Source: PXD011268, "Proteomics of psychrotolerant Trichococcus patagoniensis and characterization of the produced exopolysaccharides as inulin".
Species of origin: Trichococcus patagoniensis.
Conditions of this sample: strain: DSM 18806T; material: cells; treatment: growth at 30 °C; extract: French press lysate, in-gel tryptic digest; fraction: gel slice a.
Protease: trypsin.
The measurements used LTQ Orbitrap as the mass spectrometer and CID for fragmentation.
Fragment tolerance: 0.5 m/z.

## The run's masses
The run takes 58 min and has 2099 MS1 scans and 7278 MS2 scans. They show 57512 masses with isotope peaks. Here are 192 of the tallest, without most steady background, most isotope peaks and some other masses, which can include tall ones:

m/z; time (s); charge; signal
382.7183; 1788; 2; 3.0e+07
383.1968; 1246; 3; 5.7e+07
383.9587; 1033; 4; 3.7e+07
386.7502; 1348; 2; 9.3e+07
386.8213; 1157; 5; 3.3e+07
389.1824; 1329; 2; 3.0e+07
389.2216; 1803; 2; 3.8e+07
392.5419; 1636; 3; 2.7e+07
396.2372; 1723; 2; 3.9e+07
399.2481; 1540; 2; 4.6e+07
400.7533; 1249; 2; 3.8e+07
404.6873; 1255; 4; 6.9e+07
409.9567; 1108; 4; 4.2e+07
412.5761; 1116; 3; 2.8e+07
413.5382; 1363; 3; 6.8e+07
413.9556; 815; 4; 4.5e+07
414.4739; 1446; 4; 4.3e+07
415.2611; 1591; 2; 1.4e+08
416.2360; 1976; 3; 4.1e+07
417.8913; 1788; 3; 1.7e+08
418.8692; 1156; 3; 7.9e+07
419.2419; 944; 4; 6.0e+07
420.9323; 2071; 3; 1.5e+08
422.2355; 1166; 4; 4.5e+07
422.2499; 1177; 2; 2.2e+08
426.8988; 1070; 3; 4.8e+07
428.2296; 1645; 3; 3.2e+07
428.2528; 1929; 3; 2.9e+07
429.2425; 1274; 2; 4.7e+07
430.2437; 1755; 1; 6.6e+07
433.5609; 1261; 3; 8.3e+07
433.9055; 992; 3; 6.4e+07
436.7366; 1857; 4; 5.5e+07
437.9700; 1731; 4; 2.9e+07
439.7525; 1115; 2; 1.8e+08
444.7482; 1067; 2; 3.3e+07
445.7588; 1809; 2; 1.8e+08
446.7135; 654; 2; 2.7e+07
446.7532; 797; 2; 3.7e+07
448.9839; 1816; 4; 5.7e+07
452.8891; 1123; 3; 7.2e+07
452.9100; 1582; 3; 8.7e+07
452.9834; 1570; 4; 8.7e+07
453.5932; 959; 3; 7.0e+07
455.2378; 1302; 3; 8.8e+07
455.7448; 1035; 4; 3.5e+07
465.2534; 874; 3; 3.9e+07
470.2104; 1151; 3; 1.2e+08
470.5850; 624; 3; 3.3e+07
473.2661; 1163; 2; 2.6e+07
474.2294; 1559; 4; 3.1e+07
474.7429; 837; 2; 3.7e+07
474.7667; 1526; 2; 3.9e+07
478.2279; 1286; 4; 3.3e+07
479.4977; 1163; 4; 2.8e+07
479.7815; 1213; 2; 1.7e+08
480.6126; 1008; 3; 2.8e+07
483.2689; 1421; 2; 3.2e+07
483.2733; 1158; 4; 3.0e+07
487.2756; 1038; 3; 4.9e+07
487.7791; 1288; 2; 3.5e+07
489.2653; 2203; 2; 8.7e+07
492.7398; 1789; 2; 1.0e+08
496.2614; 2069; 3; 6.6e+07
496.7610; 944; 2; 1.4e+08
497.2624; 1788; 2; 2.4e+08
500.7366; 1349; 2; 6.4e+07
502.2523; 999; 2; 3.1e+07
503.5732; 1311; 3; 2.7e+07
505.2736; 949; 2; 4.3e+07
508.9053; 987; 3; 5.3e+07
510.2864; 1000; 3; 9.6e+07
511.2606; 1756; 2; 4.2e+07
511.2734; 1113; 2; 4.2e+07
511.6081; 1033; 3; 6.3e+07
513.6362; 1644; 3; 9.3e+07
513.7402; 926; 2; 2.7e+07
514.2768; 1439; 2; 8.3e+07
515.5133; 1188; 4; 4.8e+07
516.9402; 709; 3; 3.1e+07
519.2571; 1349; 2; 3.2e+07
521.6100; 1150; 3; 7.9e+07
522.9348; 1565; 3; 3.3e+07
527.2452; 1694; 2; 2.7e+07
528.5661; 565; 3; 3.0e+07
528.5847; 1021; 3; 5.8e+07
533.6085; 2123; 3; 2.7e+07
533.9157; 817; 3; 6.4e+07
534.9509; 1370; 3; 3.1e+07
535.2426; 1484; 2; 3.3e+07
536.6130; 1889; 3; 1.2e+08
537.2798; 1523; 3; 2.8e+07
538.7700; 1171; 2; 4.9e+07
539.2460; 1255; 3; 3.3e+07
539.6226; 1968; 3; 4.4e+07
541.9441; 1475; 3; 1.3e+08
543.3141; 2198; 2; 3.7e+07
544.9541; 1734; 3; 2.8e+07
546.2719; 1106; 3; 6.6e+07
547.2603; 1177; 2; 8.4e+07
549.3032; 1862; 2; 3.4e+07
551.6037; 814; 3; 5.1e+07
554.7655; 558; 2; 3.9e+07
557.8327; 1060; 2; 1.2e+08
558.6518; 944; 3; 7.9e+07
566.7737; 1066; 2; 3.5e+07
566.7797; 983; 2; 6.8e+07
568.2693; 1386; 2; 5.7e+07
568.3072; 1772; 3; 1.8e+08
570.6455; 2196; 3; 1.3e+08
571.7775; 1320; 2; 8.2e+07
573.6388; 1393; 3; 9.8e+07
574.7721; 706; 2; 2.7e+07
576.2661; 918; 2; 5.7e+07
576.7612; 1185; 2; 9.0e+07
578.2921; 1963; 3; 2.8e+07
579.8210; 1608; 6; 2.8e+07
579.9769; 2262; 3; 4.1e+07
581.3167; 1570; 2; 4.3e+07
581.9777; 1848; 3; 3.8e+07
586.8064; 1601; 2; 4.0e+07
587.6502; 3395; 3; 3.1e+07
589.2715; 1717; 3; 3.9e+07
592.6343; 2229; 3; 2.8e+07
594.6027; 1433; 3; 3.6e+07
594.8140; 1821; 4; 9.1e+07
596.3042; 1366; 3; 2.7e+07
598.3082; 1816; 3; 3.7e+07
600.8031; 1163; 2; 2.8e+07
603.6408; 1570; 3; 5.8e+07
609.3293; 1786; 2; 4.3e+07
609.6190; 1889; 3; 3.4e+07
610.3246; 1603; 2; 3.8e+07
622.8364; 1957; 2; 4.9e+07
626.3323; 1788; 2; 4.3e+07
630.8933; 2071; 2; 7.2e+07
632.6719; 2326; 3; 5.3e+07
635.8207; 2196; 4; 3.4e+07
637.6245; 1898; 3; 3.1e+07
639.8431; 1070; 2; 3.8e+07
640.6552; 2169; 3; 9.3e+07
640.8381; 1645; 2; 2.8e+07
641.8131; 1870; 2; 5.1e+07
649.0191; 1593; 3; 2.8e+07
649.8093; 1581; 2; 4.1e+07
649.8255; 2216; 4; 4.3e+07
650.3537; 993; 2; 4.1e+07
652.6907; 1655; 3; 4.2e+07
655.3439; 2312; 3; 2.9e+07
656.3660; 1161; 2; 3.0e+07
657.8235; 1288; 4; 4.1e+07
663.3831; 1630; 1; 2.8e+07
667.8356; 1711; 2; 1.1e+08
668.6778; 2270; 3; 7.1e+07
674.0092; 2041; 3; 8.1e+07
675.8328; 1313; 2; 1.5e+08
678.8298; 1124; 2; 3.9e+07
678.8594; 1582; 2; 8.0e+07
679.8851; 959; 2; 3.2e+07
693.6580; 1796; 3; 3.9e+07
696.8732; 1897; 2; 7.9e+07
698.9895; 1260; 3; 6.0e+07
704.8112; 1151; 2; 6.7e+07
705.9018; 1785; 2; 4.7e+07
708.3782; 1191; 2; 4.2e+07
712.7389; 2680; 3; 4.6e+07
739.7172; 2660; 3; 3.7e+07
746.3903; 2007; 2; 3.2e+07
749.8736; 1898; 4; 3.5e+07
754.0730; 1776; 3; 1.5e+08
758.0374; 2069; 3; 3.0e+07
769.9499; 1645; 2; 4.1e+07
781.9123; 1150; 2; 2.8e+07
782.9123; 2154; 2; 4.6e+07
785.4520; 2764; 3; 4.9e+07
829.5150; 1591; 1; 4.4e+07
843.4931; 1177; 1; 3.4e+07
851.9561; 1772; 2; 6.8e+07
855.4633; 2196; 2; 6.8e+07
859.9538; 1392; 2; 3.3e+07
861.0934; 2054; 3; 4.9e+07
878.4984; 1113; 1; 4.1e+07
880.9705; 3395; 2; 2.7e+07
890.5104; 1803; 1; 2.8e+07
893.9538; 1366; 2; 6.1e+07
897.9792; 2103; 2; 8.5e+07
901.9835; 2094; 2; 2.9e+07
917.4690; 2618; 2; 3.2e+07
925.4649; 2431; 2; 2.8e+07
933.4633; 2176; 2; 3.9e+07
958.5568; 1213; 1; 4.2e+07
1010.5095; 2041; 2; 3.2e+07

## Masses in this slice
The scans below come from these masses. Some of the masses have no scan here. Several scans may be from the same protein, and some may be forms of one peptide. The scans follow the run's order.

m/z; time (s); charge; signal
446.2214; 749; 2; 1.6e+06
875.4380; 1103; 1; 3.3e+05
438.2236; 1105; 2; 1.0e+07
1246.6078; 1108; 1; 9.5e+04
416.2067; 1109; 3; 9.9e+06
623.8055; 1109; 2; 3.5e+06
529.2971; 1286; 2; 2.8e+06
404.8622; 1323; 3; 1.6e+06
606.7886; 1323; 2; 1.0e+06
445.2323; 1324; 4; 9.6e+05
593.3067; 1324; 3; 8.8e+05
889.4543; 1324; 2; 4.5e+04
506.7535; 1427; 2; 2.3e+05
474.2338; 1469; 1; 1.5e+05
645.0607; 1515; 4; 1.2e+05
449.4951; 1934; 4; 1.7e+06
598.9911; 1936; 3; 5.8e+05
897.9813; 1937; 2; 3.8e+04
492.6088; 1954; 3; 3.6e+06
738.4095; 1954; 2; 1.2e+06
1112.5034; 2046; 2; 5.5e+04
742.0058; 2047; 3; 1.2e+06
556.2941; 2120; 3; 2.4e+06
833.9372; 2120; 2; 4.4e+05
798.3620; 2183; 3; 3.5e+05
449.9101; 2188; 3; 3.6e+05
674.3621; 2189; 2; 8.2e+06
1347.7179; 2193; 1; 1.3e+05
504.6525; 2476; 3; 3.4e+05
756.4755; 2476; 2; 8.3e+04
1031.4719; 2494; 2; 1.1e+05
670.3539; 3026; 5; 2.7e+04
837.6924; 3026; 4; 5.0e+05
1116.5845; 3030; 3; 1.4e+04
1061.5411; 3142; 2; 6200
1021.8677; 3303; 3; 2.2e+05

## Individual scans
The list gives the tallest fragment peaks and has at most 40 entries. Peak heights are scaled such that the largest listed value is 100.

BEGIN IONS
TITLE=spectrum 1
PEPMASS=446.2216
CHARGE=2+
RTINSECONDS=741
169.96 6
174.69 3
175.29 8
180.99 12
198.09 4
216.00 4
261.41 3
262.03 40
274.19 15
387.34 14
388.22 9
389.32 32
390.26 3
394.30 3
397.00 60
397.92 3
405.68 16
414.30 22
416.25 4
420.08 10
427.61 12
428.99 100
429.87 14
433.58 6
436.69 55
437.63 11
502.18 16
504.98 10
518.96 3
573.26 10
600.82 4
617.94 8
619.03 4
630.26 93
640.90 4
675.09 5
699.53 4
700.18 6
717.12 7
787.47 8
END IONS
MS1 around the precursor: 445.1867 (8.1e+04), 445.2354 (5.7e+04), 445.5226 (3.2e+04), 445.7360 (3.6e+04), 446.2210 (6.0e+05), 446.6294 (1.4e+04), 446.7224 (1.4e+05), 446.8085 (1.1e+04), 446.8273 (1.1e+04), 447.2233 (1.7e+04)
Leading candidate: NM[Oxidation]GADIVR - 0.99
Peak labels:
mz,ion
175.29,y1
262.03,b2
274.19,y2
387.34,y3
389.32,y7++
502.18,y4
504.98,b5
573.26,y5
630.26,y6
700.18,b7-NH3
717.12,b7

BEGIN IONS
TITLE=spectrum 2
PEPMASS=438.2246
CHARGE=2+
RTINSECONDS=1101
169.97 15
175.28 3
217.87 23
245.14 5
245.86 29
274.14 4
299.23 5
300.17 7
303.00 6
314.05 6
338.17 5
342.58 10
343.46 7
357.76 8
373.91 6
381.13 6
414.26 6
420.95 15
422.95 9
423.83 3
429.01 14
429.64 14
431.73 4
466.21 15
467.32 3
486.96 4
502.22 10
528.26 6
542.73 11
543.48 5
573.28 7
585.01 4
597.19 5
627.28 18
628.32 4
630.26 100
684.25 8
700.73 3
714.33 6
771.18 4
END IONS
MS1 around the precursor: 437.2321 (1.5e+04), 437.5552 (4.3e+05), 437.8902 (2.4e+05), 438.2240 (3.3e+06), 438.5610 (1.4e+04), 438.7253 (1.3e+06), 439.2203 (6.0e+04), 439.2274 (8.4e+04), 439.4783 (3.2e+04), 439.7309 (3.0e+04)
Relative to scan 1, the neutral mass is about 15.99 Da lighter. Shared peaks include that scan's y2, y4, y5 and y6. Shifted by that mass, divided by the ion's charge: scan 1's b2 to 245.86, y7++ to 381.13.
Leading candidate: NMGADIVR - 0.99
Peak labels:
mz,ion
217.87,a2
245.86,b2
274.14,y2
303.00,b3
381.13,y7++
429.01,parent-H2O++
502.22,y4
573.28,y5
630.26,y6
684.25,b7-NH3

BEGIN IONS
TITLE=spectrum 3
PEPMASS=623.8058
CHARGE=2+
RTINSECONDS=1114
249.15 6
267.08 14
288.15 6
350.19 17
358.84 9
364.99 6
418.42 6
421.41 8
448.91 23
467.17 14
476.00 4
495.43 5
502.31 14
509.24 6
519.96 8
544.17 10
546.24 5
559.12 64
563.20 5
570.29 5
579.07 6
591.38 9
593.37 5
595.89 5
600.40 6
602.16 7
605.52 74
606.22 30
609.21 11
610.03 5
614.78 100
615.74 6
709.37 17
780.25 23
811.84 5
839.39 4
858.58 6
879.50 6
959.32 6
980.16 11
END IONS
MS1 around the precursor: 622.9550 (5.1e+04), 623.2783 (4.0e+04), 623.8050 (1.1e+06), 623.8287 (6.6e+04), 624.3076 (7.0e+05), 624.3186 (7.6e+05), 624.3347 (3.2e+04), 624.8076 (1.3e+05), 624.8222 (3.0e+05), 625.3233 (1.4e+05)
Leading candidate: EHTVAYEELR - 0.99
Peak labels:
mz,ion
249.15,b2-H2O
267.08,b2
288.15,y2
350.19,b3-H2O
467.17,b4
546.24,y4
559.12,y9++
614.78,parent-H2O++
709.37,y5
780.25,y6
879.50,y7
959.32,b8

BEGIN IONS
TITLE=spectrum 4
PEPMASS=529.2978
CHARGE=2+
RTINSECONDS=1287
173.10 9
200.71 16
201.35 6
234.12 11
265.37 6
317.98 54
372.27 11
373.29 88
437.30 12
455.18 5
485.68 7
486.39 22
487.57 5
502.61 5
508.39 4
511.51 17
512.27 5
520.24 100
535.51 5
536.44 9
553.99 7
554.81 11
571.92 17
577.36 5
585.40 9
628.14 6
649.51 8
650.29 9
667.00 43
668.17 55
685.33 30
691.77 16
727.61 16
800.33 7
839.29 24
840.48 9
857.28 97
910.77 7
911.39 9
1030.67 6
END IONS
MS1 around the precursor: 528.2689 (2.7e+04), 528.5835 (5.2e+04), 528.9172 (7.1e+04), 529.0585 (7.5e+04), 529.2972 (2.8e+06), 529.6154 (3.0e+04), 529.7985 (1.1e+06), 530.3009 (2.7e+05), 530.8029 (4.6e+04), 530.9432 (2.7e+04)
Leading candidate: SLGNTVLPEK - 0.99
Peak labels:
mz,ion
173.10,a2
372.27,b4
373.29,y3
455.18,b5-H2O
485.68,y9++
486.39,y4
487.57,y4 isotope
520.24,parent-H2O++
585.40,y5
685.33,b7
800.33,y7
839.29,y8-H2O
840.48,y8-H2O isotope
857.28,y8
911.39,b9

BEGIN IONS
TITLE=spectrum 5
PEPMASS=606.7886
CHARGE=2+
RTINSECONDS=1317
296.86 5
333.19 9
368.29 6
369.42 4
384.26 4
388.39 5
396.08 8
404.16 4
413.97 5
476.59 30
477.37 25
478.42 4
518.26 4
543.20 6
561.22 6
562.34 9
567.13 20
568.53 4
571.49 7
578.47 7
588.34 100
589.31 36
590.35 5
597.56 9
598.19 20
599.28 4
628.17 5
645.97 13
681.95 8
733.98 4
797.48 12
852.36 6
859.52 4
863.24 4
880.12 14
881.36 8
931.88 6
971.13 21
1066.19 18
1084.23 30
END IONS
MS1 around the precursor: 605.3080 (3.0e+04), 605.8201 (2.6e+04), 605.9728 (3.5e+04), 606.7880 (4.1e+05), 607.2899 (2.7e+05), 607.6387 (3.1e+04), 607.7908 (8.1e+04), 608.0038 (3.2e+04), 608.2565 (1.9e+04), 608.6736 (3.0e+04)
Leading candidate: KLC[Carbamidomethyl]EDYAWK - 0.99
Peak labels:
mz,ion
333.19,y2
404.16,y3
567.13,y4
597.56,parent-H2O++
628.17,b5-H2O
645.97,b5
681.95,y5
863.24,b7-NH3
880.12,b7
971.13,y7
1066.19,b8
1084.23,y8

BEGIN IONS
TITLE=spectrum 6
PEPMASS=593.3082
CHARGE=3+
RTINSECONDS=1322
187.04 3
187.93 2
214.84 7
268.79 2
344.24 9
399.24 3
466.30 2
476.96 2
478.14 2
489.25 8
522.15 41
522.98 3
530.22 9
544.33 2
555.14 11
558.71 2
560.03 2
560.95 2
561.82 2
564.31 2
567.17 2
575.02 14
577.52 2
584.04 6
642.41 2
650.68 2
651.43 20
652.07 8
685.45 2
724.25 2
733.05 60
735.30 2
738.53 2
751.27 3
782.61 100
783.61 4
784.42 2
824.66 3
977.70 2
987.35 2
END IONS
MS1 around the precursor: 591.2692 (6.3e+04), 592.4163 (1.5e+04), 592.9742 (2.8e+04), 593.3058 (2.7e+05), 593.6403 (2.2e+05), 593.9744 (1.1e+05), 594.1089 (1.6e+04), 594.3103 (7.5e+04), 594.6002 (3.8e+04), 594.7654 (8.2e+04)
Leading candidate: DVVYIEKEDNLERR - 0.99
Peak labels:
mz,ion
187.04,a2
344.24,y5++
466.30,y7++
489.25,b8++ or y11+++
522.15,y12+++
530.22,y8++
555.14,y13+++ or y4-H2O
733.05,y11++
782.61,y12++

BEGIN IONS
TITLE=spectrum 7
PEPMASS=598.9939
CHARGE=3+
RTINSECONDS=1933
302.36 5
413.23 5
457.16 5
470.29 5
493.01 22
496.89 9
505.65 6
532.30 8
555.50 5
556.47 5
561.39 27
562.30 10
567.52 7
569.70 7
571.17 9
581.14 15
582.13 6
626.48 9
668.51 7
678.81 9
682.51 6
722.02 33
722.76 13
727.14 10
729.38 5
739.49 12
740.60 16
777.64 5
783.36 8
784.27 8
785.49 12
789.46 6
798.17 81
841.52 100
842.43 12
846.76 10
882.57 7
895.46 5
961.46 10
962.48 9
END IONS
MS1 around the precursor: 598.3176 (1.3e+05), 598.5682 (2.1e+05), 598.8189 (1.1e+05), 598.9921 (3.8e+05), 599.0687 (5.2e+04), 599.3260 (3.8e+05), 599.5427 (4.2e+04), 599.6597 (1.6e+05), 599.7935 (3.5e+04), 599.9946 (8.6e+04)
Leading candidate: ISDDILKQVSETYRK - 0.99
Peak labels:
mz,ion
413.23,b4-H2O
496.89,y8-H2O++
567.52,y4
626.48,y10++
740.60,y12++
783.36,y6
785.49,b7
798.17,y13++
841.52,y14++
882.57,y7
895.46,b8-H2O

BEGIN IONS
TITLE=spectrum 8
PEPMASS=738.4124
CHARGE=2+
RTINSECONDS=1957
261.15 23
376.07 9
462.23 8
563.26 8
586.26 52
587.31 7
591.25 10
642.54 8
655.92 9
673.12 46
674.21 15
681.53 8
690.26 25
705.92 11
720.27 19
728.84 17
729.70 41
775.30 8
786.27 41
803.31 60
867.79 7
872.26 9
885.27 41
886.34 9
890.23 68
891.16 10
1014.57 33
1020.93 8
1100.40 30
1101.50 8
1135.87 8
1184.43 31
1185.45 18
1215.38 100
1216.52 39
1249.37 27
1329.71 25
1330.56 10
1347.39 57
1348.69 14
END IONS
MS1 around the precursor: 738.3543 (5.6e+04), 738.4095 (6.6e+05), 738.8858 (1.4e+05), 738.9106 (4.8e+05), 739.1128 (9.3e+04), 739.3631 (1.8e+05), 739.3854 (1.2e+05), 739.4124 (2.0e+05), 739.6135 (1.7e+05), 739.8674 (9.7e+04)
Leading candidate: KYGLEVLSPIDNK - 0.99
Peak labels:
mz,ion
261.15,y2
376.07,y3
462.23,b4
563.26,a5
586.26,y5
587.31,y5 isotope
591.25,b5
673.12,y6
674.21,y6 isotope
690.26,b6
729.70,parent-H2O++
775.30,a7
786.27,y7
803.31,b7
872.26,b8-H2O
885.27,y8
886.34,y8 isotope
890.23,b8
891.16,b8 isotope
1014.57,y9
1100.40,b10
1101.50,b10 isotope
1184.43,y11
1185.45,y11 isotope
1215.38,b11
1216.52,b11 isotope
1329.71,b12
1330.56,b12 isotope
1347.39,y12

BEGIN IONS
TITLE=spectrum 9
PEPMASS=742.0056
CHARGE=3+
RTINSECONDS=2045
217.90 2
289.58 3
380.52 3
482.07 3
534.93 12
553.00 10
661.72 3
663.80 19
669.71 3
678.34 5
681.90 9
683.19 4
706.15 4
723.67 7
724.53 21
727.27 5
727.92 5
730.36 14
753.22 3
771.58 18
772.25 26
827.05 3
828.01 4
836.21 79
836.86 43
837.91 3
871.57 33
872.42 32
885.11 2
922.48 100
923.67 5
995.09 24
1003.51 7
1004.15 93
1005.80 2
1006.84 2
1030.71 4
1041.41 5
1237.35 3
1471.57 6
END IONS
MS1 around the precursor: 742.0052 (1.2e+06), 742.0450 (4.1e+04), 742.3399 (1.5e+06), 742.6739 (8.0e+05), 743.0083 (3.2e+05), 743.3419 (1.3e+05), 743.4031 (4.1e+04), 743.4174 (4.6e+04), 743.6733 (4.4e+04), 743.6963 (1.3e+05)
Leading candidate: GC[Carbamidomethyl]YTAEAPGFEGVFYDKANK - 0.90
Peak labels:
mz,ion
217.90,b2
482.07,b4
534.93,b5-H2O
553.00,b5
669.71,y18+++
681.90,b6
727.27,y13-H2O++
753.22,b7
772.25,y14++
836.21,y15++
871.57,y16++
885.11,y7
922.48,y17++
995.09,y18-H2O++
1004.15,y18++
1041.41,y9
1471.57,y13

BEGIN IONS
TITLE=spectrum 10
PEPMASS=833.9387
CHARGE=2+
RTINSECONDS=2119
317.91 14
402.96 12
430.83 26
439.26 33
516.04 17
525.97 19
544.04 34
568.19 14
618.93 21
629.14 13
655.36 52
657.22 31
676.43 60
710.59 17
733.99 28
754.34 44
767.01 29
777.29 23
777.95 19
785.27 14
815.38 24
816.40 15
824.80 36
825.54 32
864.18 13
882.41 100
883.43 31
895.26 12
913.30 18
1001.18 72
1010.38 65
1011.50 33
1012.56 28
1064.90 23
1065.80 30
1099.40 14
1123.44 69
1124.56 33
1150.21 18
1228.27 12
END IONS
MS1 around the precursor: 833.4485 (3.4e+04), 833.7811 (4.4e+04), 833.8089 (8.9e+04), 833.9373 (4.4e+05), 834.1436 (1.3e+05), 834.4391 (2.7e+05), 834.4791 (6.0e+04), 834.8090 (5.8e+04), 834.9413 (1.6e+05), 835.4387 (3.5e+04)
Against scan 7, the neutral mass is about 128.10 Da lighter. Shared peaks include scan 7's b7. Moved by the same mass, divided by the ion's charge: scan 7's y4 to 439.26 (y3 here), y6 to 655.36 (y5 here), y7 to 754.34 (y6 here), y12++ to 676.43 (y11++ here), y13++ to 733.99 (y12++ here).
Leading candidate: ISDDILKQVSETYR - 0.99
Peak labels:
mz,ion
402.96,a4
439.26,y3
544.04,b5
568.19,y4
618.93,y10++
629.14,a6
655.36,y5
657.22,b6
676.43,y11++
733.99,y12++
754.34,y6
777.29,y13++
785.27,b7
824.80,parent-H2O++
882.41,y7
883.43,y7 isotope
913.30,b8
1010.38,y8
1011.50,y8 isotope
1099.40,b10
1123.44,y9
1124.56,y9 isotope

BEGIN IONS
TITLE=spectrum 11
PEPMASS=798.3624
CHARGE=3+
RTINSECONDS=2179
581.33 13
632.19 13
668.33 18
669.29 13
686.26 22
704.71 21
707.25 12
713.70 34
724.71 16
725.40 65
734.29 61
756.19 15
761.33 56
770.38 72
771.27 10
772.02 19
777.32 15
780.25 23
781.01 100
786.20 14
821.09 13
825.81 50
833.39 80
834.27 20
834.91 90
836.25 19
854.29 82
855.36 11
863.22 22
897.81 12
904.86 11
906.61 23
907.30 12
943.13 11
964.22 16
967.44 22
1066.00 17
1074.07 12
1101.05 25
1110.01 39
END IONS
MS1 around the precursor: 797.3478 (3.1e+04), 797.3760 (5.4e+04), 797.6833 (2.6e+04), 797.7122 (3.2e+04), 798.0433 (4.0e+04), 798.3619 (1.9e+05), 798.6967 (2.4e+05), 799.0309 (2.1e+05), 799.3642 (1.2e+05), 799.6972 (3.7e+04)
Leading candidate: AREDLTFPADM[Oxidation]YLEGSDQYR - 0.99
Peak labels:
mz,ion
581.33,y4
632.19,b11++
668.33,y5 or b6-H2O
686.26,b6
707.25,y6-H2O
713.70,b12++
725.40,y6
770.38,b13++
781.01,y13++
833.39,b7
834.27,b7 isotope
834.91,b14++
836.25,y7-H2O
854.29,y7
855.36,y7 isotope
904.86,y15++
907.30,b16++
967.44,y8
1110.01,b19++

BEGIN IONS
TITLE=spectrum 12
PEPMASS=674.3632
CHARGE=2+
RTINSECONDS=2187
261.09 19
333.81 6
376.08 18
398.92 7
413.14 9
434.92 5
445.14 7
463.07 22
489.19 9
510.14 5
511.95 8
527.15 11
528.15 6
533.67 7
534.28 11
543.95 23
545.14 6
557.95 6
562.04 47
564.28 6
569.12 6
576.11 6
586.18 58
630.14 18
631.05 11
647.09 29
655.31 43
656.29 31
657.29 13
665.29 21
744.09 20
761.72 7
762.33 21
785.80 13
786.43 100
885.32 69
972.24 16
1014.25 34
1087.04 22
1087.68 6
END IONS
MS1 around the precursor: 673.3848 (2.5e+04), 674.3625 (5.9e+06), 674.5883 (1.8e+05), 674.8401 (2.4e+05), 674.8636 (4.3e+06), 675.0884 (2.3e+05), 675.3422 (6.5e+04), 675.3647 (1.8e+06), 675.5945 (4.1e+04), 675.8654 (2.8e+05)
Against scan 8, the neutral mass is about 128.10 Da lighter. Recurring here: that scan's y2, y3, y5, y7, y8 and y9. Moved by the same mass: that scan's b4 to 333.81 (b3 here), b5 to 463.07 (b4 here), b6 to 562.04 (b5 here), b8 to 762.33 (b7 here), b10 to 972.24 (b9 here).
Leading candidate: YGLEVLSPIDNK - 0.99
Peak labels:
mz,ion
261.09,y2
333.81,b3
376.08,y3
445.14,b4-H2O
463.07,b4
489.19,y4
534.28,a5
543.95,b5-H2O
545.14,b5-H2O isotope
562.04,b5
564.28,y10++
569.12,y5-NH3
586.18,y5
665.29,parent-H2O++
744.09,b7-H2O
762.33,b7
786.43,y7
885.32,y8
972.24,b9
1014.25,y9
1087.68,b10

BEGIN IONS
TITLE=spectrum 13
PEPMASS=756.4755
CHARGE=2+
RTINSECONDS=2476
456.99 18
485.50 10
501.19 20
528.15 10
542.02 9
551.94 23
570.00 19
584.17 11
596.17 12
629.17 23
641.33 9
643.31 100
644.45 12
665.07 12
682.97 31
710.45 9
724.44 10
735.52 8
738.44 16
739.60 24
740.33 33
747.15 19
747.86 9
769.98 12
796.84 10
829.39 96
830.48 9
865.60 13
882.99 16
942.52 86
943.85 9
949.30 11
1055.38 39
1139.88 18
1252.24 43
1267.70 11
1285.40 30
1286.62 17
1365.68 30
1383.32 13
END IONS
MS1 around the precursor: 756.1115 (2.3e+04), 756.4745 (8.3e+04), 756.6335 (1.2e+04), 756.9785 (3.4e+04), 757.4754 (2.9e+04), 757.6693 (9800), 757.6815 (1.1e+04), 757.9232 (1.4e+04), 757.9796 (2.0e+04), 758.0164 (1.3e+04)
Leading candidate: LITELLAEKGALLK - 0.99
Peak labels:
mz,ion
456.99,b4
501.19,y5
528.15,y10++
542.02,a5
551.94,b5-H2O
570.00,b5
629.17,y6
643.31,y12++
665.07,b6-H2O
682.97,b6
747.15,parent-H2O++
829.39,y8
830.48,y8 isotope
942.52,y9
1055.38,y10
1285.40,y12
1365.68,b13

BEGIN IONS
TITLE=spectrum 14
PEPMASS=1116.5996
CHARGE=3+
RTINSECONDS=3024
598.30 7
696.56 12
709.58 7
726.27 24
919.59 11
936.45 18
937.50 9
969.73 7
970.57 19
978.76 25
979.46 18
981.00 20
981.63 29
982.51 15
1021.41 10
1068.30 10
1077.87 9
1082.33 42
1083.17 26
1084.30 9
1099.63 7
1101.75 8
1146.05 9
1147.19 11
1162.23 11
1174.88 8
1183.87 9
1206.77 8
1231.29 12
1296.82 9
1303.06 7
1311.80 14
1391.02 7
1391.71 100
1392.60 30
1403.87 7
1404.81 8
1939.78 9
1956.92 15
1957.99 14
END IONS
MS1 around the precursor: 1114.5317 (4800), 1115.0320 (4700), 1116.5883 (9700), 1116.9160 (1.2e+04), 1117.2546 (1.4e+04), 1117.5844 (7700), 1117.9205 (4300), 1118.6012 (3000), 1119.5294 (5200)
Leading candidate: QRVWGVPLPIFYAENGEPVITPETIDHAAK - 0.90
Peak labels:
mz,ion
598.30,y11++
696.56,y13++
726.27,b6
936.45,b8
937.50,b8 isotope
978.76,b17++
981.63,y9
982.51,y9 isotope
1082.33,y10
1083.17,y10 isotope
1101.75,y20++
1183.87,b21++
1206.77,y22++
1311.80,y24++
1391.71,y13
1392.60,y13 isotope
1956.92,b17
1957.99,b17 isotope

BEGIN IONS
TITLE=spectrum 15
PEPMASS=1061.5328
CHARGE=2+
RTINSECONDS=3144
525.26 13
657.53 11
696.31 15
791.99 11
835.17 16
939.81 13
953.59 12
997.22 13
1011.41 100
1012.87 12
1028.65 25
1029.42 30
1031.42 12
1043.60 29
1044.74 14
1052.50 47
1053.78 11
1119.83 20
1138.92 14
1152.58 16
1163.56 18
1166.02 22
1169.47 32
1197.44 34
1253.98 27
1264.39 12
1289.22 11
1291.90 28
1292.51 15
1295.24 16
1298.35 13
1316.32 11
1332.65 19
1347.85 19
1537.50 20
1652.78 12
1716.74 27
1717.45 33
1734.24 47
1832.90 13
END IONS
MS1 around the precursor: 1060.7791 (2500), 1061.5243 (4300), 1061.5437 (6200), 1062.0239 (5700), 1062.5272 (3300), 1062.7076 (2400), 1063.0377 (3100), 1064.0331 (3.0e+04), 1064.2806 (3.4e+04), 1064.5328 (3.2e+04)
Leading candidate: QDILDEIENVEWLHPSGK - 0.99
Peak labels:
mz,ion
525.26,y5
696.31,b6-H2O
939.81,y16++
997.22,y17++
1169.47,b10
1295.24,y11
1298.35,b11
1537.50,y13
1652.78,y14
1716.74,b14-H2O

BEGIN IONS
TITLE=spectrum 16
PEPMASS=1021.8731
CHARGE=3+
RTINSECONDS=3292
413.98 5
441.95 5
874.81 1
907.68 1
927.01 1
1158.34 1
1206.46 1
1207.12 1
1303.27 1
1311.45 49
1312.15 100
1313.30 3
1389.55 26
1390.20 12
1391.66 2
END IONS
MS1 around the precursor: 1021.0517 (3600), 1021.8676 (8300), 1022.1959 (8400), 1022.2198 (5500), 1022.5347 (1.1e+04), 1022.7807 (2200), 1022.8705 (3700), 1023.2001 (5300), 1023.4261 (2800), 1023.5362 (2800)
Against scan 14, the neutral mass is about 284.18 Da lighter. The peaks in common include scan 14's y13 and y24++. Moved by the same mass: scan 14's b6 to 441.95 (b4 here).
Leading candidate: VWGVPLPIFYAENGEPVITPETIDHAAK - 0.60; alternatively something else - 0.40
Peak labels:
mz,ion
441.95,b4
1312.15,y24++
1389.55,y26++
1391.66,y13

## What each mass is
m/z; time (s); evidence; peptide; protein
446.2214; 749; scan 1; NM[Oxidation]GADIVR; ileS
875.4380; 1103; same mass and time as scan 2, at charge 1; NMGADIVR; ileS
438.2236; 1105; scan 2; NMGADIVR; ileS
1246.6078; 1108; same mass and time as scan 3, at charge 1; EHTVAYEELR; ileS
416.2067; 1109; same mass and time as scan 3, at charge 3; EHTVAYEELR; ileS
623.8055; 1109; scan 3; EHTVAYEELR; ileS
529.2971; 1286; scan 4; SLGNTVLPEK; ileS
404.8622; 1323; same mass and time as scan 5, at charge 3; KLC[Carbamidomethyl]EDYAWK; ileS
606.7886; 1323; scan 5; KLC[Carbamidomethyl]EDYAWK; ileS
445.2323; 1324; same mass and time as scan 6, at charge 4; DVVYIEKEDNLERR; ileS
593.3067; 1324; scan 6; DVVYIEKEDNLERR; ileS
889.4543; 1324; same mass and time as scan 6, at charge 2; DVVYIEKEDNLERR; ileS
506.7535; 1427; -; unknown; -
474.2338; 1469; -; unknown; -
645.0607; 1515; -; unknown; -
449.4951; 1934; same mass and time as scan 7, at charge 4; ISDDILKQVSETYRK; ileS
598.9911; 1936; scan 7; ISDDILKQVSETYRK; ileS
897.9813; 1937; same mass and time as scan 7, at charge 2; ISDDILKQVSETYRK; ileS
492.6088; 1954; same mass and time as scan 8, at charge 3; KYGLEVLSPIDNK; ileS
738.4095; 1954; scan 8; KYGLEVLSPIDNK; ileS
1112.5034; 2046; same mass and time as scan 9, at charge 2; GC[Carbamidomethyl]YTAEAPGFEGVFYDKANK; ileS
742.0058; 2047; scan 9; GC[Carbamidomethyl]YTAEAPGFEGVFYDKANK; ileS
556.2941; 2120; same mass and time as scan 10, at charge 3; ISDDILKQVSETYR; ileS
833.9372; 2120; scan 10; ISDDILKQVSETYR; ileS
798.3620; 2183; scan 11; AREDLTFPADM[Oxidation]YLEGSDQYR; ileS
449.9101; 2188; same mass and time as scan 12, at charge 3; YGLEVLSPIDNK; ileS
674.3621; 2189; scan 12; YGLEVLSPIDNK; ileS
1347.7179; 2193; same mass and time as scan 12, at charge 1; YGLEVLSPIDNK; ileS
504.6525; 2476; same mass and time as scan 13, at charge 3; LITELLAEKGALLK; ileS
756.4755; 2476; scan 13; LITELLAEKGALLK; ileS
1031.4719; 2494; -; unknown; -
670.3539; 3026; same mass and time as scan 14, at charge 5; QRVWGVPLPIFYAENGEPVITPETIDHAAK; ileS
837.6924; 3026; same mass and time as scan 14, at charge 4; QRVWGVPLPIFYAENGEPVITPETIDHAAK; ileS
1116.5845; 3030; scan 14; QRVWGVPLPIFYAENGEPVITPETIDHAAK; ileS
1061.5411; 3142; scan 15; QDILDEIENVEWLHPSGK; ileS
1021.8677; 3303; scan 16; VWGVPLPIFYAENGEPVITPETIDHAAK (uncertain); ileS, if the peptide is right

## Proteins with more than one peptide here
- Scans 1, 2, 3, 4, 5, 6, 7, 8, 9, 10, 11, 12, 13, 14 and 15: 14 peptides of Isoleucine--tRNA ligase (ileS, A0A2T5IR36). These scans cover residues 122-130, 338-384, 419-436, 454-483, 539-558, 597-606, 610-617, 631-645, 664-673 and 724-737 of its 926 residues. Scan 16 may belong here too.